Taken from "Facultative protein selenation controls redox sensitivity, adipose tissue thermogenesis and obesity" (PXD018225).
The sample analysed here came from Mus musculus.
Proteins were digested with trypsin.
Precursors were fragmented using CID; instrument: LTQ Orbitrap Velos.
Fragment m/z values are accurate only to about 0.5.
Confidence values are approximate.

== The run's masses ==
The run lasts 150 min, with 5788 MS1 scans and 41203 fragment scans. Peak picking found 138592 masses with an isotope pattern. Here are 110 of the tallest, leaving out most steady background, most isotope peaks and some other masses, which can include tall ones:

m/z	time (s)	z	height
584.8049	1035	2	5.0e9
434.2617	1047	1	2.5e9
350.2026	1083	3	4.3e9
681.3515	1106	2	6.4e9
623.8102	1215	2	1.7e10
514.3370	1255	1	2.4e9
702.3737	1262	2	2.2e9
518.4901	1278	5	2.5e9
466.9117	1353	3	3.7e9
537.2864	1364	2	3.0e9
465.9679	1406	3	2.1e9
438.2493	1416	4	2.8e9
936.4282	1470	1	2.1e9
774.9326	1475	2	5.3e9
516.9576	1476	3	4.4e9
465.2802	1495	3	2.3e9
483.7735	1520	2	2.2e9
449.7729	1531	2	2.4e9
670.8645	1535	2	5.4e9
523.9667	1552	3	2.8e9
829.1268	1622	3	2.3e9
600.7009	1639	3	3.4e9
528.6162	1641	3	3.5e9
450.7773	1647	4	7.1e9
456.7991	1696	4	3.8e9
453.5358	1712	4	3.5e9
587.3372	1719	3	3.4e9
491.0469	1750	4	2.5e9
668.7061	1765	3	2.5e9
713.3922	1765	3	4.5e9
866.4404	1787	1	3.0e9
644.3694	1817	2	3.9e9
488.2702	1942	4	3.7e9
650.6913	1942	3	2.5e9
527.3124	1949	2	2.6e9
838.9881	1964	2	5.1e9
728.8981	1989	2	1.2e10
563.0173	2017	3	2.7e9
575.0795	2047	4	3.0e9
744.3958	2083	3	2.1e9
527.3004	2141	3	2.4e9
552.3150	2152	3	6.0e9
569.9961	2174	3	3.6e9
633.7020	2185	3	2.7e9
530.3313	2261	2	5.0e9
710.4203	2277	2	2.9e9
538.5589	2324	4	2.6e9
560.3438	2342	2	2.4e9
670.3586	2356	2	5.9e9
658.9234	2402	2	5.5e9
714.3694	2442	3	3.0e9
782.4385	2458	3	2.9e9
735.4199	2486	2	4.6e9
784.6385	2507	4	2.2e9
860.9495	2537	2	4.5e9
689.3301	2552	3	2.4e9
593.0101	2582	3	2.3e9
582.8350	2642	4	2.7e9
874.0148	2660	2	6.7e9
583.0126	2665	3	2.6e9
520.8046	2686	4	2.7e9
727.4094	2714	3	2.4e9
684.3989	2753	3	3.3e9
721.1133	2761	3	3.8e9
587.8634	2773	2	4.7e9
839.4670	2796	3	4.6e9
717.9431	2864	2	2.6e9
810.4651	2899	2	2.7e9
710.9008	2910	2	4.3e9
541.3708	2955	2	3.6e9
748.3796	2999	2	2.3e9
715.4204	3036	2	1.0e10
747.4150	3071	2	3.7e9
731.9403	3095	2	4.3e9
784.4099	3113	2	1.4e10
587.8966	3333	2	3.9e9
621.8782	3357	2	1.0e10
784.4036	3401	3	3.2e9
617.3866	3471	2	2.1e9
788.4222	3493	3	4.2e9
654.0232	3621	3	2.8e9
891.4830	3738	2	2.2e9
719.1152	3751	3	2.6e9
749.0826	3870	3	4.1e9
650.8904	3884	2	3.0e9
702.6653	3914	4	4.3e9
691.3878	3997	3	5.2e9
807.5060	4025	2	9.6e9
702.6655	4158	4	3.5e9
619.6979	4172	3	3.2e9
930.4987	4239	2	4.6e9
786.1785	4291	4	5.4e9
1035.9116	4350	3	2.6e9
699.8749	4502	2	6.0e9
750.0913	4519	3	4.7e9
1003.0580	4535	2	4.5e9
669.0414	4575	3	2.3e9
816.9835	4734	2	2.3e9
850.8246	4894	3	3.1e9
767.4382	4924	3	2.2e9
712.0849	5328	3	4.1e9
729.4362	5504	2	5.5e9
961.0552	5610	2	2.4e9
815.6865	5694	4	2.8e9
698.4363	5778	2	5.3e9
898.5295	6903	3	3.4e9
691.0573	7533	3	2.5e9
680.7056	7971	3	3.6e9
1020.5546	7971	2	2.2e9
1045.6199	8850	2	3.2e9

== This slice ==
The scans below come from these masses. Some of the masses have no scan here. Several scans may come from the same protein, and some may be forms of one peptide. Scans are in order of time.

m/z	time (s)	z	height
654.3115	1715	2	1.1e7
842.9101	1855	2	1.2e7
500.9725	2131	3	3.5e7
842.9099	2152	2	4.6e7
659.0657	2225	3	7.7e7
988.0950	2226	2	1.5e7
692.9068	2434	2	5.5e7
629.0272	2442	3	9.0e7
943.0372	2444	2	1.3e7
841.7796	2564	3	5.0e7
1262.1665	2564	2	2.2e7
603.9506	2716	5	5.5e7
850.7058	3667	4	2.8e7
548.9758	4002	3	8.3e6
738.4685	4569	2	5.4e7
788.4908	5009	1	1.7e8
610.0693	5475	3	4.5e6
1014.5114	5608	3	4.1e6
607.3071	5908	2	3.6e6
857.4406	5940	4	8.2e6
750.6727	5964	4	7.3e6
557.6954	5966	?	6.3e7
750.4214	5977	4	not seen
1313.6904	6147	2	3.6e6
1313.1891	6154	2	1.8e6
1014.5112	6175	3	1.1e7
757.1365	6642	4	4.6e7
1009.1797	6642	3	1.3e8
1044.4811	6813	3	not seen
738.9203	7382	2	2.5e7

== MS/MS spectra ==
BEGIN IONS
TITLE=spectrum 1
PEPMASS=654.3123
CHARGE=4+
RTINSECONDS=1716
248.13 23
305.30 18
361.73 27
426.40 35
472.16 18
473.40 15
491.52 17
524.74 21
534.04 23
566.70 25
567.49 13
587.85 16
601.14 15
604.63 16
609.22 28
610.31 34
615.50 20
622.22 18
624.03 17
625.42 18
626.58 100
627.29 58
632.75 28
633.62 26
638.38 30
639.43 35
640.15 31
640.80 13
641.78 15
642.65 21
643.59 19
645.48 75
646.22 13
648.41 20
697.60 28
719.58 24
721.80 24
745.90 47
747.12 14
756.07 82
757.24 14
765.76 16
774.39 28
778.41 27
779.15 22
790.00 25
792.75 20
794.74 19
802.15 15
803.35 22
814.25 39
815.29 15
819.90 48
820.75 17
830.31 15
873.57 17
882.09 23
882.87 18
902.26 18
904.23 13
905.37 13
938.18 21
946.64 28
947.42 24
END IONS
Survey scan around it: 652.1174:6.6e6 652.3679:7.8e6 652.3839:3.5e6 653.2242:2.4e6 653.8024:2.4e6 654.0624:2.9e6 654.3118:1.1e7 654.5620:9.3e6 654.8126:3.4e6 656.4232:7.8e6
Annotation: nothing assigned
Hits: no confident match

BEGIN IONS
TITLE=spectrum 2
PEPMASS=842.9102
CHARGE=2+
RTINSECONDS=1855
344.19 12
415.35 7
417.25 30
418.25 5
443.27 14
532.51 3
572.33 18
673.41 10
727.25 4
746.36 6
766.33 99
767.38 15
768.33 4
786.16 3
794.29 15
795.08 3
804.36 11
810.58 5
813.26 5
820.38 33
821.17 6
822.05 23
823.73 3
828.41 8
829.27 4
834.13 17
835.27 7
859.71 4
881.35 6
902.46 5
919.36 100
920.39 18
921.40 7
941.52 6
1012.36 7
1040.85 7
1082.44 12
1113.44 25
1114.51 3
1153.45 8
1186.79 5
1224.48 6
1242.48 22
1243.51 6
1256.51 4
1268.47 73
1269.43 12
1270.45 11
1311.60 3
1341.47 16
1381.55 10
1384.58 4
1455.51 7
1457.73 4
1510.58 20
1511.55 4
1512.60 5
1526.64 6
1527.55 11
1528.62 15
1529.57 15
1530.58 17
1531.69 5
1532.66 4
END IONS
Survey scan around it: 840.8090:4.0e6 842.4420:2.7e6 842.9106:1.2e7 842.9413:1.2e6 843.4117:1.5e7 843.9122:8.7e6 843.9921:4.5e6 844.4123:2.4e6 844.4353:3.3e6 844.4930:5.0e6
Annotation: y3 at 417.25 | y6 at 766.33 | y7 at 881.35 | y8 at 1012.36 | y9 at 1113.44 | y10 at 1242.48 | y11 at 1341.47 | b1 at 344.19 | b2 at 443.27 | b3 at 572.33 | b4 at 673.41 | b5 at 804.36 | b6 at 919.36 | b7 at 1082.44 | b8 at 1153.45 | b9 at 1268.47 | b10 at 1381.55 | b11 at 1510.58 | y10-H2O at 1224.48 | b6-NH3 at 902.46 | a2 at 415.35 | parent-H2O^2 at 834.13 | y3 iso1 at 418.25 | y6 iso1 at 767.38 | b6 iso1 at 920.39 | y9 iso1 at 1114.51 | y10 iso1 at 1243.51 | b9 iso1 at 1269.43 | b11 iso1 at 1511.55
Hits:
1. (tmt)-NVETMN(deam)YADIER (secure)
Source protein: Dihydrolipoyllysine-residue succinyltransferase component of 2-oxoglutarate dehydrogenase complex, mitochondrial (Dlst, Q9D2G2)

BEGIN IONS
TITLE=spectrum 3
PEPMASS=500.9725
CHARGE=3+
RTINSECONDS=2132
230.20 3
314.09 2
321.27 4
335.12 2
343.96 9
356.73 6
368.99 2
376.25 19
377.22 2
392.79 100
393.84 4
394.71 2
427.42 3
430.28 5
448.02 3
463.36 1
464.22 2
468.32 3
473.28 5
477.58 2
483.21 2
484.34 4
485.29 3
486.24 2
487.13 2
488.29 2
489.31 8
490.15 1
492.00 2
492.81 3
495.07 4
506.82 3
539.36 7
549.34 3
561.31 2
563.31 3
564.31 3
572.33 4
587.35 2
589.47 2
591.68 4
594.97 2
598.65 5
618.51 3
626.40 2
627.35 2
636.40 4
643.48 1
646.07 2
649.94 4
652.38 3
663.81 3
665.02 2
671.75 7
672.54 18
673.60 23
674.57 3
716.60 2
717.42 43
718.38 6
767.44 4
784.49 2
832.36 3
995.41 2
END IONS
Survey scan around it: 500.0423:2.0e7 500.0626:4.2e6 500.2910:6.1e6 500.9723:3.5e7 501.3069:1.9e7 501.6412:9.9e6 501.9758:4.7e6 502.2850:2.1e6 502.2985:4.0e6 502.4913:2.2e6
Annotation: y1 at 376.25 | y2 at 489.31 | y3 at 717.42 | y4 at 832.36 | y5^2 at 473.28 | b5 at 784.49 | b5^2 at 392.79 | b6^2 at 506.82 | b7^2 at 563.31 | b2-NH3 at 468.32 | b3-NH3 at 539.36 | y1 iso1 at 377.22 | y2 iso1 at 490.15 | y3 iso1 at 718.38
Hits:
1. (tmt)-RVALDC(nem)IK(tmt) (secure)
Source protein: Golgi-specific brefeldin A-resistance guanine nucleotide exchange factor 1 (Gbf1, Q6DFZ1)

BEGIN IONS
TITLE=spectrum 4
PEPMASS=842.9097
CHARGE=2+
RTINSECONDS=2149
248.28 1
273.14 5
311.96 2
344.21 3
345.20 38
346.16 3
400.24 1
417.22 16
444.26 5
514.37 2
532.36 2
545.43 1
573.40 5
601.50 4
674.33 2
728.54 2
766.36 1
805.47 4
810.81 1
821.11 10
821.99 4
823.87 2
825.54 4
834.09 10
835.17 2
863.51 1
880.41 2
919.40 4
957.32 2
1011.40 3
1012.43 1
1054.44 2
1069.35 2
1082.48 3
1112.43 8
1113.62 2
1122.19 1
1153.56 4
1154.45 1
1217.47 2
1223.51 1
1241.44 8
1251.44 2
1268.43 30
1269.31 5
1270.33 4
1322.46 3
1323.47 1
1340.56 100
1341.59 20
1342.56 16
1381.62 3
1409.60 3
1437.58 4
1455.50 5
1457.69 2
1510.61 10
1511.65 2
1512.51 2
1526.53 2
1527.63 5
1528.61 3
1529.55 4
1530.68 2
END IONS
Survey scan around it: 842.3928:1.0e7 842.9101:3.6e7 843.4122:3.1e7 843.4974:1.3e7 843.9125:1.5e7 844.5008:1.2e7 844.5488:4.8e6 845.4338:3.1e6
Same precursor as scan 2, but 5 min later. A modification may sit on another residue here, which would move the fragments between the two sites. The peaks in common include that scan's b6, b7, b8, b9, b10, b11 and y3.
Annotation: y3 at 417.22 | y7 at 880.41 | y8 at 1011.40 | y9 at 1112.43 | y10 at 1241.44 | y11 at 1340.56 | b1 at 345.20 | b2 at 444.26 | b3 at 573.40 | b4 at 674.33 | b5 at 805.47 | b6 at 919.40 | b7 at 1082.48 | b8 at 1153.56 | b9 at 1268.43 | b10 at 1381.62 | b11 at 1510.61 | y10-H2O at 1223.51 | parent-H2O^2 at 834.09 | y8 iso1 at 1012.43 | y9 iso1 at 1113.62 | b8 iso1 at 1154.45 | b9 iso1 at 1269.31 | y11 iso1 at 1341.59 | b11 iso1 at 1511.65
Hits:
1. (tmt)-N(deam)VETMNYADIER (secure)
Source protein: Dihydrolipoyllysine-residue succinyltransferase component of 2-oxoglutarate dehydrogenase complex, mitochondrial (Dlst, Q9D2G2)

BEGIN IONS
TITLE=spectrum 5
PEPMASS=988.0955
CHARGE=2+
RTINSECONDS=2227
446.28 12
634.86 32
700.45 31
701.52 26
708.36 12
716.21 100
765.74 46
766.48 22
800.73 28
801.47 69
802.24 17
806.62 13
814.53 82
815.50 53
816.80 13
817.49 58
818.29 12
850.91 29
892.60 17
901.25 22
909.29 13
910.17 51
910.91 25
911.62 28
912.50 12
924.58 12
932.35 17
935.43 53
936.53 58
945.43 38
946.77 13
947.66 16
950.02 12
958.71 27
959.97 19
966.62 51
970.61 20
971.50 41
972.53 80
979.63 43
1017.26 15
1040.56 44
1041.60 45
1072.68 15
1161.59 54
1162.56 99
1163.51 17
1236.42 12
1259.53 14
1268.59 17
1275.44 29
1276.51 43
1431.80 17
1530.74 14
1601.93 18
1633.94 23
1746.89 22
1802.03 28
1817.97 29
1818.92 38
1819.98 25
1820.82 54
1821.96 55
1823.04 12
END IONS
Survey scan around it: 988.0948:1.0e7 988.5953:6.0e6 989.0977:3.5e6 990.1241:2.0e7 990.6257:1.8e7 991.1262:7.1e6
Annotation: y4 at 446.28 | y6 at 708.36 | y9 at 935.43 | y11 at 1161.59 | b2 at 700.45 | b3 at 814.53 | b4 at 911.62 | b5 at 1040.56 | b3 iso1 at 815.50 | b4 iso1 at 912.50
Hits:
1. (tmt)-IK(tmt)NPEGGLYVAVTR (secure)
Source protein: NADPH oxidase 2 (Cybb, Q61093)

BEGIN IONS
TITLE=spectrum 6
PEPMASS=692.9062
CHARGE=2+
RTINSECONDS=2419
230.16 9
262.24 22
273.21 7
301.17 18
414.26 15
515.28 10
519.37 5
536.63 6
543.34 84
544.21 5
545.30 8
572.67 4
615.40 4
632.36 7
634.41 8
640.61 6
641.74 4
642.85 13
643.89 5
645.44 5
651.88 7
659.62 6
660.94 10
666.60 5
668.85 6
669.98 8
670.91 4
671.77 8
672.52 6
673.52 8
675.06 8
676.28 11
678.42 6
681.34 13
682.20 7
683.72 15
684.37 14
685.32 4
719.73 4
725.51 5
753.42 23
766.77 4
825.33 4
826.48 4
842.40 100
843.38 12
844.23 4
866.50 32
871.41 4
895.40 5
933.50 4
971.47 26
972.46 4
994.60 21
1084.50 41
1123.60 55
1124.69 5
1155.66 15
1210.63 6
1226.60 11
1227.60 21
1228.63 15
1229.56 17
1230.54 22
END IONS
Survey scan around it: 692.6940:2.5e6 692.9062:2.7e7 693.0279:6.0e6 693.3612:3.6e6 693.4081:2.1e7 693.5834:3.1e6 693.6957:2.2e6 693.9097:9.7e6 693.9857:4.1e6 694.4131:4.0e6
Annotation: y2 at 262.24 | y5 at 632.36 | y7 at 842.40 | y8 at 971.47 | y9 at 1084.50 | b1 at 301.17 | b2 at 414.26 | b3 at 543.34 | b5 at 753.42 | b6 at 866.50 | b7 at 994.60 | b8 at 1123.60 | b9 at 1210.63 | y7-NH3 at 825.33 | a1 at 273.21 | a3 at 515.28 | a5 at 725.51 | parent-H2O^2 at 683.72 | b3 iso1 at 544.21 | y7 iso1 at 843.38 | y8 iso1 at 972.46 | b8 iso1 at 1124.69
Hits:
1. (tmt)-ALEPLLQESR (secure)
Source protein: Pentraxin-related protein PTX3 (Ptx3, P48759)

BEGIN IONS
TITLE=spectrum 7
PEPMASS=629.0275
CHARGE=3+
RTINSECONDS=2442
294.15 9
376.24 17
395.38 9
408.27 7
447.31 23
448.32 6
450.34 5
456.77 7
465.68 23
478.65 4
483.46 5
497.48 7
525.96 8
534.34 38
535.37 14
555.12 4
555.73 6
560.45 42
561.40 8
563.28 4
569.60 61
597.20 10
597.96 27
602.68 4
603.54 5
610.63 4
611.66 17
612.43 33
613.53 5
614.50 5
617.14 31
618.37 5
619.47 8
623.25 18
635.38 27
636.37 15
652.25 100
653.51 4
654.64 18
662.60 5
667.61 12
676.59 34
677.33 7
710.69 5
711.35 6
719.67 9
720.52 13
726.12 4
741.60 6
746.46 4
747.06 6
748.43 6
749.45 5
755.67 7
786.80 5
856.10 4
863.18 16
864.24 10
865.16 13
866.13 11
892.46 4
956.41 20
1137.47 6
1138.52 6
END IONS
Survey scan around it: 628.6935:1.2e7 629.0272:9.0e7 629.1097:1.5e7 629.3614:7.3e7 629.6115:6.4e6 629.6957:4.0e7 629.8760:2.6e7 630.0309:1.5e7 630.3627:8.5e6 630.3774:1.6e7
Annotation: y1 at 376.24 | y2 at 447.31 | y3 at 534.34 | y4 at 635.38 | y5 at 748.43 | y7 at 892.46 | y10^2 at 612.43 | b7^2 at 525.96 | b8 at 1137.47 | b8^2 at 569.60 | b10^2 at 676.59 | b12^2 at 755.67 | b10-H2O^2 at 667.61 | parent-H2O^3 at 623.25 | y2 iso1 at 448.32 | y3 iso1 at 535.37
Hits:
1. (tmt)-REFSPFGSITSAK(tmt) (secure)
Source protein: Polyadenylate-binding protein (Pabpc4, Q6PHQ9)

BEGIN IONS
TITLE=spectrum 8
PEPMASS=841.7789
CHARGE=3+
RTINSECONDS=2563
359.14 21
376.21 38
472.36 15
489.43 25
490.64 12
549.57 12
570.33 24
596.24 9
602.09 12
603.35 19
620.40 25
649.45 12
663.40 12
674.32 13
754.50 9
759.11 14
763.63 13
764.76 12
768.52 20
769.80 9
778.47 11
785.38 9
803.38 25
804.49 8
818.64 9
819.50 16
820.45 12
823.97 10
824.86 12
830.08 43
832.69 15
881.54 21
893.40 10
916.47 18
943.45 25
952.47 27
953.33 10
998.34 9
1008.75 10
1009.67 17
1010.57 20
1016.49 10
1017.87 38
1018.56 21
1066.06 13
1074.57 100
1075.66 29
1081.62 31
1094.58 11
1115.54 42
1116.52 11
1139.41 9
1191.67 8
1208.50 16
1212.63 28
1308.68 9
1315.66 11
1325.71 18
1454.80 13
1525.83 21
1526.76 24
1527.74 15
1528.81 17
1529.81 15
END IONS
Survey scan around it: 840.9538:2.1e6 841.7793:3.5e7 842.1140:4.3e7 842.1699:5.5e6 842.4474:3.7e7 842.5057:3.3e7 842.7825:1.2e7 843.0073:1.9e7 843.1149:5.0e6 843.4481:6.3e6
Annotation: y1 at 376.21 | y2 at 489.43 | y3 at 620.40 | y5 at 778.47 | y6 at 893.40 | y8 at 1094.58 | y9 at 1208.50 | y12^2 at 754.50 | b4 at 570.33 | b6 at 785.38 | b9 at 1016.49 | b10 at 1115.54 | b11^2 at 602.09 | b12 at 1315.66 | b14^2 at 759.11 | b18^2 at 952.47 | b19^2 at 1017.87 | b20^2 at 1074.57 | y2-NH3 at 472.36 | y3-NH3 at 603.35 | b12-H2O^2 at 649.45 | b18-H2O^2 at 943.45 | b10 iso1 at 1116.52
Hits:
1. (tmt)-GSPVSQGSSVSLNSNDSAMLK(tmt) (secure)
Source protein: Signal-induced proliferation-associated 1-like protein 1 (Sipa1l1, Q8C0T5)

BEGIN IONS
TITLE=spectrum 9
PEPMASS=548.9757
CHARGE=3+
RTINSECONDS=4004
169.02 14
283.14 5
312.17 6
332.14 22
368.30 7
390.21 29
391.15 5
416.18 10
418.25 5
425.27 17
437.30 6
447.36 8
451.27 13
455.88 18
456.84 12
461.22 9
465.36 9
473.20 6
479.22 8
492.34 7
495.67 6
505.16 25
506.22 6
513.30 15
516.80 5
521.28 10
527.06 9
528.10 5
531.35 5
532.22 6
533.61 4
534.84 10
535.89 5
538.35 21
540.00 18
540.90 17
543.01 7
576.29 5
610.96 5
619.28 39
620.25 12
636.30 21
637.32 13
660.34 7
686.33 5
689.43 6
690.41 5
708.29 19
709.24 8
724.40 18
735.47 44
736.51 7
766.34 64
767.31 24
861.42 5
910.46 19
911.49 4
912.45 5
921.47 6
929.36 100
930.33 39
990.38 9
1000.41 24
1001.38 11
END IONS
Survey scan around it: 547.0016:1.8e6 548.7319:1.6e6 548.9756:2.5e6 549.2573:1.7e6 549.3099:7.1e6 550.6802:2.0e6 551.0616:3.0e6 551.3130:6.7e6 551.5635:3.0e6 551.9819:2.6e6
Annotation: y2 at 312.17 | y3 at 425.27 | y4 at 538.35 | y6 at 724.40 | y7 at 910.46 | y7^2 at 455.88 | b2 at 473.20 | b3 at 636.30 | b4 at 735.47 | b5 at 921.47 | b5^2 at 461.22 | b8^2 at 610.96 | y4-NH3 at 521.28 | b3-NH3 at 619.28 | y8^2 or b6^2 at 505.16 | b3-NH3 iso1 at 620.25 | b4 iso1 at 736.51 | y7 iso1 at 911.49
Hits:
1. (tmt)-ENYVWSVLLHR (secure)
Source protein: Golgi-specific brefeldin A-resistance guanine nucleotide exchange factor 1 (Gbf1, Q6DFZ1)

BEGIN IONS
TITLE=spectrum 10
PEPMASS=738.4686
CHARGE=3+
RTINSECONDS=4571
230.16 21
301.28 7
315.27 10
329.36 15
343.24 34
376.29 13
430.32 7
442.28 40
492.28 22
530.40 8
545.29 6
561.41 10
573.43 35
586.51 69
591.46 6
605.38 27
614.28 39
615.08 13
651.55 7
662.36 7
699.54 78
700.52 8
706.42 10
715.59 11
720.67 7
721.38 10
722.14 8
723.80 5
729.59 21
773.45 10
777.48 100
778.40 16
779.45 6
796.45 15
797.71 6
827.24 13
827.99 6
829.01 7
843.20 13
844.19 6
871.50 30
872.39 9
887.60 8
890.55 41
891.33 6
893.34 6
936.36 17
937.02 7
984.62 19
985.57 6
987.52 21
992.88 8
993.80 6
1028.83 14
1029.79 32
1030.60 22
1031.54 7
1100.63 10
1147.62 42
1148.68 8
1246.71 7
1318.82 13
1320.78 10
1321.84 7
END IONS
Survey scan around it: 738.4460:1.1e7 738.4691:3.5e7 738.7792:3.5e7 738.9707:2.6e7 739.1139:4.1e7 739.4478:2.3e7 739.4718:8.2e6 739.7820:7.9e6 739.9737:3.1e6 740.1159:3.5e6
Annotation: nothing assigned
Hits: none found

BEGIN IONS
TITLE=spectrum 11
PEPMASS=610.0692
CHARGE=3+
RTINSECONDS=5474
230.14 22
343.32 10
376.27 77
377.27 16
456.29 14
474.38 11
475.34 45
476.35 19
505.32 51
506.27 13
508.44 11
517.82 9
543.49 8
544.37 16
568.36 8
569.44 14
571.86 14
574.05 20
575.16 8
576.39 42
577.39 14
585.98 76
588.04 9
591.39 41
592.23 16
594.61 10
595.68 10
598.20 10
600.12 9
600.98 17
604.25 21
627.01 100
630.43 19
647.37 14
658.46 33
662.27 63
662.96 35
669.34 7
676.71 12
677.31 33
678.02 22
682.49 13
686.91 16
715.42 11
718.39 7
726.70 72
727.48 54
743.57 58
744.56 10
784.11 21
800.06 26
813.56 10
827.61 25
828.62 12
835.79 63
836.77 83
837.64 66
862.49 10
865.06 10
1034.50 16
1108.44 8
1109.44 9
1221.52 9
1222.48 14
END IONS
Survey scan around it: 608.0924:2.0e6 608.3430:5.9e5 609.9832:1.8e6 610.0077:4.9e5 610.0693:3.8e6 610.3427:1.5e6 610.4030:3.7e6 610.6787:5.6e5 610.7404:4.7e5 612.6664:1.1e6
Annotation: y4 at 474.38 | y6 at 658.46 | y7^2 at 508.44 | y8^2 at 574.05 | y9^2 at 630.43 | y10^2 at 686.91 | y11^2 at 743.57 | b1 at 343.32 | b2 at 456.29 | b3 at 569.44 | b4 at 682.49 | b5 at 813.56 | b6^2 at 585.98 | b10^2 at 784.11 | b11^2 at 827.61 | y5-H2O at 543.49 | y5-NH3 at 544.37 | b9-H2O^2 at 718.39 | b8^2 or y10-H2O^2 at 678.02 | parent-H2O^3 at 604.25
Hits:
1. (tmt)-ILLLMK(tmt)PSVLSR (secure)
Source protein: Golgi-specific brefeldin A-resistance guanine nucleotide exchange factor 1 (Gbf1, Q6DFZ1)

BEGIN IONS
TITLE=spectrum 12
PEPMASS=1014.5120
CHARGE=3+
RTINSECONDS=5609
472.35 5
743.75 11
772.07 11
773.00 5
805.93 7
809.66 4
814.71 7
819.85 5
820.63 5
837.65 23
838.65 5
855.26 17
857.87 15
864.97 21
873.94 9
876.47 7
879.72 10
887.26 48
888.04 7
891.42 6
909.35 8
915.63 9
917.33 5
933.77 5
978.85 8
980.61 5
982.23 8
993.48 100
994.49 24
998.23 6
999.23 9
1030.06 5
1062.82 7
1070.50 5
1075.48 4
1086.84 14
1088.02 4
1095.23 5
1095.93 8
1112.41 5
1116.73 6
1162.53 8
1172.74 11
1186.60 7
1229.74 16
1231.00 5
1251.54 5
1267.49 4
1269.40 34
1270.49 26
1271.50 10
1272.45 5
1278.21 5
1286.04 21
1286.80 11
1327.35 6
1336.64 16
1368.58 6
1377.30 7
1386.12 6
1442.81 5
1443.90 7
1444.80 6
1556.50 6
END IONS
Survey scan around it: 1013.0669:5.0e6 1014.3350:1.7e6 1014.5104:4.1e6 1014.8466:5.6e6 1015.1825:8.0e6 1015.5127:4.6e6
Annotation: y8 at 1172.74 | y9 at 1269.40 | y10 at 1368.58 | y12 at 1556.50 | y16^2 at 993.48 | b9^2 at 743.75 | b10^2 at 772.07 | b11^2 at 837.65 | b12^2 at 887.26 | y9-H2O at 1251.54 | y9 iso1 at 1270.49
Hits:
1. (tmt)-EEIK(tmt)PVM(ox)ALGMVPMC(nem)SYQMER (favoured)
2. (tmt)-EEIK(tmt)PVMALGM(ox)VPMC(nem)SYQMER (outside chance)
The doubt is over which residue is modified.
Source protein: Carnitine O-palmitoyltransferase 1, muscle isoform (Cpt1b, Q924X2)

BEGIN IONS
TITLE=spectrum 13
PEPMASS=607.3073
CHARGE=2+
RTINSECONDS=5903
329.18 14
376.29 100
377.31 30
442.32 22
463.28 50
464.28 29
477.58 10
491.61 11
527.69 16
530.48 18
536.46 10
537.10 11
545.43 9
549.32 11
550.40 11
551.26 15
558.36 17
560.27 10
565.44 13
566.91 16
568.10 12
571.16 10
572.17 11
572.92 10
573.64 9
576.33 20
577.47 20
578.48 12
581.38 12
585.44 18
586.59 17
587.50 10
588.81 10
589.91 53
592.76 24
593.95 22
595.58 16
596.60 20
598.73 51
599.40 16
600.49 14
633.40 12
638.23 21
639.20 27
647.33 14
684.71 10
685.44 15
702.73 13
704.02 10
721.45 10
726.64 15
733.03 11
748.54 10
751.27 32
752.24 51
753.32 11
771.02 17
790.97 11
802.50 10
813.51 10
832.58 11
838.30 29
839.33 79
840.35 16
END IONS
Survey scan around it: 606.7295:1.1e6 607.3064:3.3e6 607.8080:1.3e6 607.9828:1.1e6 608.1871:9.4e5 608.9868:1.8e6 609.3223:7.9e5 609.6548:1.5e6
Annotation: y1 at 376.29 | y2 at 463.28 | y3 at 576.33 | y4 at 647.33 | b5 at 638.23 | b6 at 751.27 | b7 at 838.30 | y3-H2O at 558.36 | parent-H2O^2 at 598.73 | y1 iso1 at 377.31
Hits:
1. (ac)-MMMMALSK(tmt) (probable)
Source protein: SWI/SNF-related matrix-associated actin-dependent regulator of chromatin subfamily B member 1 (Smarcb1, Q9Z0H3)

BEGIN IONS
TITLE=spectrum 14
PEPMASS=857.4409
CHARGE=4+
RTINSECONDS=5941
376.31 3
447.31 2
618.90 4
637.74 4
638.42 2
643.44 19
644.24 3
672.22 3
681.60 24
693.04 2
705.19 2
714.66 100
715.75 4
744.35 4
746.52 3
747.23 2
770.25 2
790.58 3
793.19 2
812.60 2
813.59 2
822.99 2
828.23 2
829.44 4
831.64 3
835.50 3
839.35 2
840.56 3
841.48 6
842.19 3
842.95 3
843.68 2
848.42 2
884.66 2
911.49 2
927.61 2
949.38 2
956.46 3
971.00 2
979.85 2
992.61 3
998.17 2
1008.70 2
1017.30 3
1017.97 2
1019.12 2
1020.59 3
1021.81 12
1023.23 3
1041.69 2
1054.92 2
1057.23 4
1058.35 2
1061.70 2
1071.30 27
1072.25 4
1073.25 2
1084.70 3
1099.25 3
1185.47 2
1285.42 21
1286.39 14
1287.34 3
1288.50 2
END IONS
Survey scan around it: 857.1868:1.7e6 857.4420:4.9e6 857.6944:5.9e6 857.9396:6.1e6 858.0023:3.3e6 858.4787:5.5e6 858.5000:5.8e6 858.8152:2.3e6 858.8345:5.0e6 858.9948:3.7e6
Annotation: y6 at 829.44 | y7 at 1057.23 | y9 at 1285.42 | y9^2 at 643.44 | b12^2 at 927.61 | b14^2 at 1021.81 | b14^3 at 681.60 | b15^2 at 1071.30 | b15^3 at 714.66 | y7 iso1 at 1058.35 | y9 iso1 at 1286.39
Hits:
1. (tmt)-LDREEIK(tmt)PVMALGMVPMC(nem)SYQM(ox)ER isolated at M+1 (probable)
2. (tmt)-LDREEIK(tmt)PVMALGMVPM(ox)C(nem)SYQMER isolated at M+1 (outside chance)
The doubt is over which residue is modified.
Source protein: Carnitine O-palmitoyltransferase 1, muscle isoform (Cpt1b, Q924X2)

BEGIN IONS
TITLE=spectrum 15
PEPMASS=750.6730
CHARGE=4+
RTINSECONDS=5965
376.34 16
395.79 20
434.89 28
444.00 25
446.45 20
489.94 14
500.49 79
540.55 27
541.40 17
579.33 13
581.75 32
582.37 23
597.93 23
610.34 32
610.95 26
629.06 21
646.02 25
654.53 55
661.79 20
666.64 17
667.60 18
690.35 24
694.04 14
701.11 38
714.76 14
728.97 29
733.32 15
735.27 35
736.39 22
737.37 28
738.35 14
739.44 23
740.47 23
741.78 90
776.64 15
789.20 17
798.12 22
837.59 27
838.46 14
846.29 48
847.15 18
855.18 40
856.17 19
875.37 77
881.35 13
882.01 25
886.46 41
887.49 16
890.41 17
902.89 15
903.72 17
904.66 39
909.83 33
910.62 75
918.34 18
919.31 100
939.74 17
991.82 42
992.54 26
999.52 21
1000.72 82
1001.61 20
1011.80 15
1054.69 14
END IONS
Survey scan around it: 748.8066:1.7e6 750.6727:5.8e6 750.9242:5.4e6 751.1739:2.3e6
Annotation: y1 at 376.34 | y4^2 at 446.45 | y5^2 at 489.94 | y6^2 at 540.55 | y10^2 at 798.12 | y11^2 at 855.18 | y12^2 at 890.41 | y13^2 at 919.31 | y14^2 at 1000.72 | b6 at 886.46 | b7 at 999.52 | b10^2 at 646.02 | b14^2 at 902.89 | b17^2 at 1054.69 | b4 or y8^2 at 654.53 | b6 iso1 at 887.49
Hits:
1. (tmt)-DVPITMIYGANTWIDTSTGK(tmt)K(tmt) isolated at M+1 (secure)
Source protein: (Lyso)-N-acylphosphatidylethanolamine lipase (Abhd4, Q8VD66)

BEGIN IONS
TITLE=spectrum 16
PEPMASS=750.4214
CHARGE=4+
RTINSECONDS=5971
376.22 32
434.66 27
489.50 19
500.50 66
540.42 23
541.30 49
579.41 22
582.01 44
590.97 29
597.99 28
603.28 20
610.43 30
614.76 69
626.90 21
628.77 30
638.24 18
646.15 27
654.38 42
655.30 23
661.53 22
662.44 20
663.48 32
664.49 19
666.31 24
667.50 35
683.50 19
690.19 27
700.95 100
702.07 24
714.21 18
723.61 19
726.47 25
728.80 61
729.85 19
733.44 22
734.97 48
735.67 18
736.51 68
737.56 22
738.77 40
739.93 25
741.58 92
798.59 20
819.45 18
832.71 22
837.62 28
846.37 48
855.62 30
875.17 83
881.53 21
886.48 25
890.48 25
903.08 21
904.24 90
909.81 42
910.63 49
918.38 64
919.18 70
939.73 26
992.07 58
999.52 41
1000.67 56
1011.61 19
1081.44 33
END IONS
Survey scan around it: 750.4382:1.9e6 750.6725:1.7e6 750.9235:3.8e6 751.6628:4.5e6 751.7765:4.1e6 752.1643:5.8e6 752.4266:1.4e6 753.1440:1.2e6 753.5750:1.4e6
Annotation: y1 at 376.22 | y2 at 733.44 | y6^2 at 540.42 | y7^2 at 597.99 | y12^2 at 890.48 | y13^2 at 919.18 | y14^2 at 1000.67 | y14^3 at 667.50 | b3 at 541.30 | b4 at 654.38 | b6 at 886.48 | b7 at 999.52 | b10^2 at 646.15 | b13^2 at 846.37 | b14^2 at 903.08 | b13-H2O^2 at 837.62 | b4 iso1 at 655.30
Hits:
1. (tmt)-DVPITMIYGANTWIDTSTGK(tmt)K(tmt) (secure)
Source protein: (Lyso)-N-acylphosphatidylethanolamine lipase (Abhd4, Q8VD66)

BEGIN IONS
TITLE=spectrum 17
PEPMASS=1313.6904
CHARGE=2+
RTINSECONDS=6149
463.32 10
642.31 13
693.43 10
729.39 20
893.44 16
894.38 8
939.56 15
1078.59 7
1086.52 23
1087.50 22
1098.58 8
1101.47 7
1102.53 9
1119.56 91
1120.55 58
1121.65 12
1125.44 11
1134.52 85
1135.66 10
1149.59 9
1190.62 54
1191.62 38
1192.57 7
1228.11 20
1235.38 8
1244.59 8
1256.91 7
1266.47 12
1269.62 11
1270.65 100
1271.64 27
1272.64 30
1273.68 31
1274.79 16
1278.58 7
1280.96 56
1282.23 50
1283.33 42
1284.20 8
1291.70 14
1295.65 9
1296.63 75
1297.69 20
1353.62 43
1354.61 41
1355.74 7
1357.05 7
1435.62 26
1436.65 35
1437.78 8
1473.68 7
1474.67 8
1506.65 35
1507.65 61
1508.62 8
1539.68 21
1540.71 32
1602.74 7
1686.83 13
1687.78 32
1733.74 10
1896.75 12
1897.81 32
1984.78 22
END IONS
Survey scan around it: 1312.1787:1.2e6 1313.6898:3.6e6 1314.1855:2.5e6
Annotation: y2 at 463.32 | y4 at 693.43 | y6 at 893.44 | y8 at 1119.56 | y9 at 1190.62 | y10 at 1353.62 | y11 at 1539.68 | y12 at 1686.83 | y18^2 at 1134.52 | b4 at 642.31 | b5 at 729.39 | b7 at 939.56 | b8 at 1086.52 | b9 at 1272.64 | b10 at 1435.62 | b11 at 1506.65 | y8-H2O at 1101.47 | y8-NH3 at 1102.53 | a9 at 1244.59 | y6 iso1 at 894.38 | y8 iso1 at 1120.55 | y9 iso1 at 1191.62 | y10 iso1 at 1354.61
Hits:
1. (tmt)-EPGESPIFWYAPESLTESK(tmt) isolated at M+1 (secure)
Source protein: Tyrosine-protein kinase JAK2 (Jak2, Q62120)

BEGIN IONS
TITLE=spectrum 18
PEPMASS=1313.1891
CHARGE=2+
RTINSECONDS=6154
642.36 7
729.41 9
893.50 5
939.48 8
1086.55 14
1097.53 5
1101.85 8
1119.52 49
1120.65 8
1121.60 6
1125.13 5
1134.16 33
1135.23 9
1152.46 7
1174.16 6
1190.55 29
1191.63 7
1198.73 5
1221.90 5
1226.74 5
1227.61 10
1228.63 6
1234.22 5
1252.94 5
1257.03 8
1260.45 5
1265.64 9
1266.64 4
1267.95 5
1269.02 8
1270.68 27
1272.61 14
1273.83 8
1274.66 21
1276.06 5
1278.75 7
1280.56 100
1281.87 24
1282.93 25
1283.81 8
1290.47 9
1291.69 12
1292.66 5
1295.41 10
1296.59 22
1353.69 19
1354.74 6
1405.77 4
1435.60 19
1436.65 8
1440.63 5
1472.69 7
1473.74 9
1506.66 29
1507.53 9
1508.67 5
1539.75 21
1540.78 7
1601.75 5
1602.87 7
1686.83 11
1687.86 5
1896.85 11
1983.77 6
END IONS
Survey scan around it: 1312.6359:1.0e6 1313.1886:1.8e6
Annotation: y6 at 893.50 | y8 at 1119.52 | y9 at 1190.55 | y10 at 1353.69 | y11 at 1539.75 | y12 at 1686.83 | y14 at 1896.85 | y18^2 at 1134.16 | b4 at 642.36 | b5 at 729.41 | b7 at 939.48 | b8 at 1086.55 | b9 at 1272.61 | b10 at 1435.60 | b11 at 1506.66 | y18-H2O^2 at 1125.13 | y8 iso1 at 1120.65 | y9 iso1 at 1191.63 | y10 iso1 at 1354.74 | b10 iso1 at 1436.65 | b11 iso1 at 1507.53 | y11 iso1 at 1540.78 | y12 iso1 at 1687.86
Hits:
1. (tmt)-EPGESPIFWYAPESLTESK(tmt) (secure)
Source protein: Tyrosine-protein kinase JAK2 (Jak2, Q62120)

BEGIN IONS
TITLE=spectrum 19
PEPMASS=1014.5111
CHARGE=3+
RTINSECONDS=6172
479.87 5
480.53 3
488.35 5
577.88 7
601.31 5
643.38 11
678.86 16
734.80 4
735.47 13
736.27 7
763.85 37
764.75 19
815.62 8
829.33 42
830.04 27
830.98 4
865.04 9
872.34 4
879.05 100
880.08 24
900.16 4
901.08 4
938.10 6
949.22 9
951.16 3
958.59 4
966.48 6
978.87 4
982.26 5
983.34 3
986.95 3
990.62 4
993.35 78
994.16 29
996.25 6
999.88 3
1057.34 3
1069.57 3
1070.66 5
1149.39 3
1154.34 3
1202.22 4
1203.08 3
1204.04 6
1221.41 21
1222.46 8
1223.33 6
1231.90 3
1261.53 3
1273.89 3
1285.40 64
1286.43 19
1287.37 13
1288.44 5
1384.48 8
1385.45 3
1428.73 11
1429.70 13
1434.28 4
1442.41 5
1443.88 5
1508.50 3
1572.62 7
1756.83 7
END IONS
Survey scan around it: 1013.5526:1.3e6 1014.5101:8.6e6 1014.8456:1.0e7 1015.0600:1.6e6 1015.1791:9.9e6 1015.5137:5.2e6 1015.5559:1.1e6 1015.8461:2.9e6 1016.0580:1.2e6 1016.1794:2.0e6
Annotation: y6 at 829.33 | y7 at 1057.34 | y9 at 1285.40 | y10 at 1384.48 | y12 at 1572.62 | y18^2 at 1221.41 | b2 at 488.35 | b3 at 601.31 | b4 at 958.59 | b4^2 at 479.87 | b6^2 at 577.88 | b8^2 at 678.86 | b9^2 at 735.47 | b10^2 at 763.85 | b14^2 at 993.35 | b20^2 at 1434.28 | b7^2 or y9^2 at 643.38 | b12^2 or y14^2 at 879.05 | y9 iso1 at 1286.43 | y10 iso1 at 1385.45
Hits:
1. (tmt)-EEIK(tmt)PVMALGMVPMC(nem)SYQM(ox)ER (favoured)
2. (tmt)-EEIK(tmt)PVMALGMVPM(ox)C(nem)SYQMER (outside chance)
The doubt is over which residue is modified.
Source protein: Carnitine O-palmitoyltransferase 1, muscle isoform (Cpt1b, Q924X2)

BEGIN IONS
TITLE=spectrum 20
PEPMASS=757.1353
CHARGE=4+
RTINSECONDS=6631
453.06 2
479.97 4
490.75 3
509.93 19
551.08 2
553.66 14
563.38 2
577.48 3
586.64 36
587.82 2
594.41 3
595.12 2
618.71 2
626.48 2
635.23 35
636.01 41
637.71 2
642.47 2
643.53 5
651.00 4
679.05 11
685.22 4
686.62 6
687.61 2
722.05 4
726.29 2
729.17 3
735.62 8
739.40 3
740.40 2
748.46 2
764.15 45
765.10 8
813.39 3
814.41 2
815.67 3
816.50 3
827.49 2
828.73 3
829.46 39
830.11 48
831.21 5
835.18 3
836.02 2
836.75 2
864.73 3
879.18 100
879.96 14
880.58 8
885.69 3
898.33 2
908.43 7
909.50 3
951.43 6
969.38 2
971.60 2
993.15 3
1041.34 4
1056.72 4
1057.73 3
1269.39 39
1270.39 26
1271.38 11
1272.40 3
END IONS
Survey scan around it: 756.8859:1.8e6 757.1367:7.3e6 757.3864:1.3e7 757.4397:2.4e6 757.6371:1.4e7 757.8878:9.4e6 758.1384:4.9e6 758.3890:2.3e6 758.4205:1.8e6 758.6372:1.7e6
Annotation: y4 at 563.38 | y5 at 726.29 | y6 at 813.39 | y7 at 1041.34 | y8^2 at 586.64 | y9 at 1269.39 | y9^2 at 635.23 | b8^2 at 679.05 | b10^2 at 764.15 | b11^2 at 829.46 | b12^2 at 879.18 | b14^2 at 993.15 | y9 iso1 at 1270.39
Hits:
1. (tmt)-EEIK(tmt)PVMALGMVPMC(nem)SYQMER (secure)
Source protein: Carnitine O-palmitoyltransferase 1, muscle isoform (Cpt1b, Q924X2)

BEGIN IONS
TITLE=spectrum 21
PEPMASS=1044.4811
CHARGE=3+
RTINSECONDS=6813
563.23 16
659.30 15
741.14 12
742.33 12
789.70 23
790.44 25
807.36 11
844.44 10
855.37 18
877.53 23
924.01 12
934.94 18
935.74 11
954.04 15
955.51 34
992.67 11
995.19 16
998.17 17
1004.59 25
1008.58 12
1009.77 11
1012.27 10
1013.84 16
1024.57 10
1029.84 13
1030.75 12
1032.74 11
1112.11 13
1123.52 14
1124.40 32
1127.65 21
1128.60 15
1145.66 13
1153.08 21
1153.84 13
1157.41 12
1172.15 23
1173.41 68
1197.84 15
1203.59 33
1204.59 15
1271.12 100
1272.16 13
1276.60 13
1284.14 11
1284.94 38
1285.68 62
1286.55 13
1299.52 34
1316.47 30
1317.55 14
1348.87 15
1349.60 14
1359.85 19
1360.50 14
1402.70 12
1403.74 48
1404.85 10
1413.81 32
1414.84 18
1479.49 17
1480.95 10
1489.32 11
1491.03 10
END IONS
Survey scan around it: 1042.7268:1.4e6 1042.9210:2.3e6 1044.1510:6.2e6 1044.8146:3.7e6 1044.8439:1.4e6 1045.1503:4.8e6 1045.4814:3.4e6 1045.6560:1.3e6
Annotation: y4 at 563.23 | y6 at 790.44 | y7 at 877.53 | y8 at 1008.58 | y9 at 1123.52 | b8 at 1203.59 | b9 at 1316.47 | b15^2 at 1004.59 | b17^2 at 1127.65 | b20^2 at 1284.94 | b21^2 at 1348.87 | b8 iso1 at 1204.59 | b9 iso1 at 1317.55
Hits:
1. (tmt)-EAQNTC(nem)AMLTTFNEVDMSNIQEMR isolated at M+1 (uncertain)
2. (tmt)-EAQN(deam)TC(nem)AMLTTFNEVDMSNIQEMR (outside chance)
3. (tmt)-EAQNTC(nem)AMLTTFN(deam)EVDMSNIQEMR (outside chance)
4. (tmt)-EAQ(deam)NTC(nem)AMLTTFNEVDMSNIQEMR (outside chance)
Source protein: Dihydrolipoyllysine-residue succinyltransferase component of 2-oxoglutarate dehydrogenase complex, mitochondrial (Dlst, Q9D2G2)

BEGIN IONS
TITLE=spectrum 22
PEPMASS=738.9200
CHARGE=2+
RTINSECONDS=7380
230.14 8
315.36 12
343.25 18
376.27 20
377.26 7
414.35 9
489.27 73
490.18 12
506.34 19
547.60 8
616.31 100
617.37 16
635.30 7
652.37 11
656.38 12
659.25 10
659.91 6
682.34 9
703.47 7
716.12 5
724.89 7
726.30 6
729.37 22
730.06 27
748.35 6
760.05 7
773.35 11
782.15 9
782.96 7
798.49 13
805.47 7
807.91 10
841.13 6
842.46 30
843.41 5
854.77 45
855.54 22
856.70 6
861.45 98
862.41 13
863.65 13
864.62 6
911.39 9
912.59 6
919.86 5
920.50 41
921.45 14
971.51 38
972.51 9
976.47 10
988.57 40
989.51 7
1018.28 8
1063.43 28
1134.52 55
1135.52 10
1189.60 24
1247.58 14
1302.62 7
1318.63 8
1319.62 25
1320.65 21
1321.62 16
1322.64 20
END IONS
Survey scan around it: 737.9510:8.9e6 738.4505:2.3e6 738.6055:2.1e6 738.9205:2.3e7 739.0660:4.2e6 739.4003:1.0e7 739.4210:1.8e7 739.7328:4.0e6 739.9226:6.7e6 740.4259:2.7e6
Annotation: y4 at 506.34 | y5 at 635.30 | y6 at 748.35 | y10 at 1134.52 | b1 at 343.25 | b5 at 729.37 | b6 at 842.46 | b7 at 971.51 | b9 at 1189.60 | b10 at 1302.62 | y4-NH3 at 489.27 | a1 at 315.36 | parent-H2O^2 at 730.06 | y4-NH3 iso1 at 490.18 | b6 iso1 at 843.41 | b7 iso1 at 972.51 | y10 iso1 at 1135.52
Hits:
1. (tmt)-LEGAEIEAFLR (secure)
Source protein: 1-phosphatidylinositol 4,5-bisphosphate phosphodiesterase delta-3 (Plcd3, Q8K2J0)

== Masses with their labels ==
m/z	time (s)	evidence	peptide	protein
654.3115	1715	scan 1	no label	-
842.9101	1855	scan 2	(tmt)-NVETMN(deam)YADIER	Dlst
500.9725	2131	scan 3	(tmt)-RVALDC(nem)IK(tmt)	Gbf1
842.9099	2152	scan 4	(tmt)-N(deam)VETMNYADIER	Dlst
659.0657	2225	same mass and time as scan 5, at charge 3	(tmt)-IK(tmt)NPEGGLYVAVTR	Cybb
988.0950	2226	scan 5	(tmt)-IK(tmt)NPEGGLYVAVTR	Cybb
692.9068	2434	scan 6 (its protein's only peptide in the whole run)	(tmt)-ALEPLLQESR	Ptx3 (rests on one peptide)
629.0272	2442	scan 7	(tmt)-REFSPFGSITSAK(tmt)	Pabpc4
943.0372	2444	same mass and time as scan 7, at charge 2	(tmt)-REFSPFGSITSAK(tmt)	Pabpc4
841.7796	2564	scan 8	(tmt)-GSPVSQGSSVSLNSNDSAMLK(tmt)	Sipa1l1
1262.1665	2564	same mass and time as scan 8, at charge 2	(tmt)-GSPVSQGSSVSLNSNDSAMLK(tmt)	Sipa1l1
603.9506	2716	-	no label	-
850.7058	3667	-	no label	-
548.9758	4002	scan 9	(tmt)-ENYVWSVLLHR	Gbf1
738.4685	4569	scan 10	no label	-
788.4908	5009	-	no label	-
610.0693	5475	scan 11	(tmt)-ILLLMK(tmt)PSVLSR	Gbf1
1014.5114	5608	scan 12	(tmt)-EEIK(tmt)PVM(ox)ALGMVPMC(nem)SYQMER (site uncertain)	Cpt1b
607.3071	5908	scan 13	(ac)-MMMMALSK(tmt)	Smarcb1
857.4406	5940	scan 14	(tmt)-LDREEIK(tmt)PVMALGMVPMC(nem)SYQM(ox)ER isolated at M+1 (site uncertain)	Cpt1b
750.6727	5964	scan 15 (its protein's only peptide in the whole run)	(tmt)-DVPITMIYGANTWIDTSTGK(tmt)K(tmt) isolated at M+1	Abhd4 (rests on one peptide)
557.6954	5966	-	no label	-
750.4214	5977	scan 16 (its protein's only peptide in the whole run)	(tmt)-DVPITMIYGANTWIDTSTGK(tmt)K(tmt)	Abhd4 (rests on one peptide)
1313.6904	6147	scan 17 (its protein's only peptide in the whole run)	(tmt)-EPGESPIFWYAPESLTESK(tmt) isolated at M+1	Jak2 (rests on one peptide)
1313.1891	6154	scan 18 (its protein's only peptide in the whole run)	(tmt)-EPGESPIFWYAPESLTESK(tmt)	Jak2 (rests on one peptide)
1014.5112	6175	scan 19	(tmt)-EEIK(tmt)PVMALGMVPMC(nem)SYQM(ox)ER (site uncertain)	Cpt1b
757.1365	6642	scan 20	(tmt)-EEIK(tmt)PVMALGMVPMC(nem)SYQMER	Cpt1b
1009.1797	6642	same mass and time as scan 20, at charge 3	(tmt)-EEIK(tmt)PVMALGMVPMC(nem)SYQMER	Cpt1b
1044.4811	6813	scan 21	(tmt)-EAQNTC(nem)AMLTTFNEVDMSNIQEMR isolated at M+1 (modification uncertain)	Dlst
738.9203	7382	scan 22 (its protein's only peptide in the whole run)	(tmt)-LEGAEIEAFLR	Plcd3 (rests on one peptide)

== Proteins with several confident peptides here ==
- Scans 2, 4 and 21: 2 peptides of Dihydrolipoyllysine-residue succinyltransferase component of 2-oxoglutarate dehydrogenase complex, mitochondrial (Dlst, Q9D2G2). These scans cover residues 241-264 and 335-346 of its 454 residues.
- Scans 3, 9 and 11: 3 peptides of Golgi-specific brefeldin A-resistance guanine nucleotide exchange factor 1 (Gbf1, Q6DFZ1). These scans cover residues 896-906, 1105-1112 and 1226-1237 of its 1861 residues.
- Scans 12, 14, 19 and 20: 2 peptides of Carnitine O-palmitoyltransferase 1, muscle isoform (Cpt1b, Q924X2). These scans cover residues 288-311 of its 772 residues.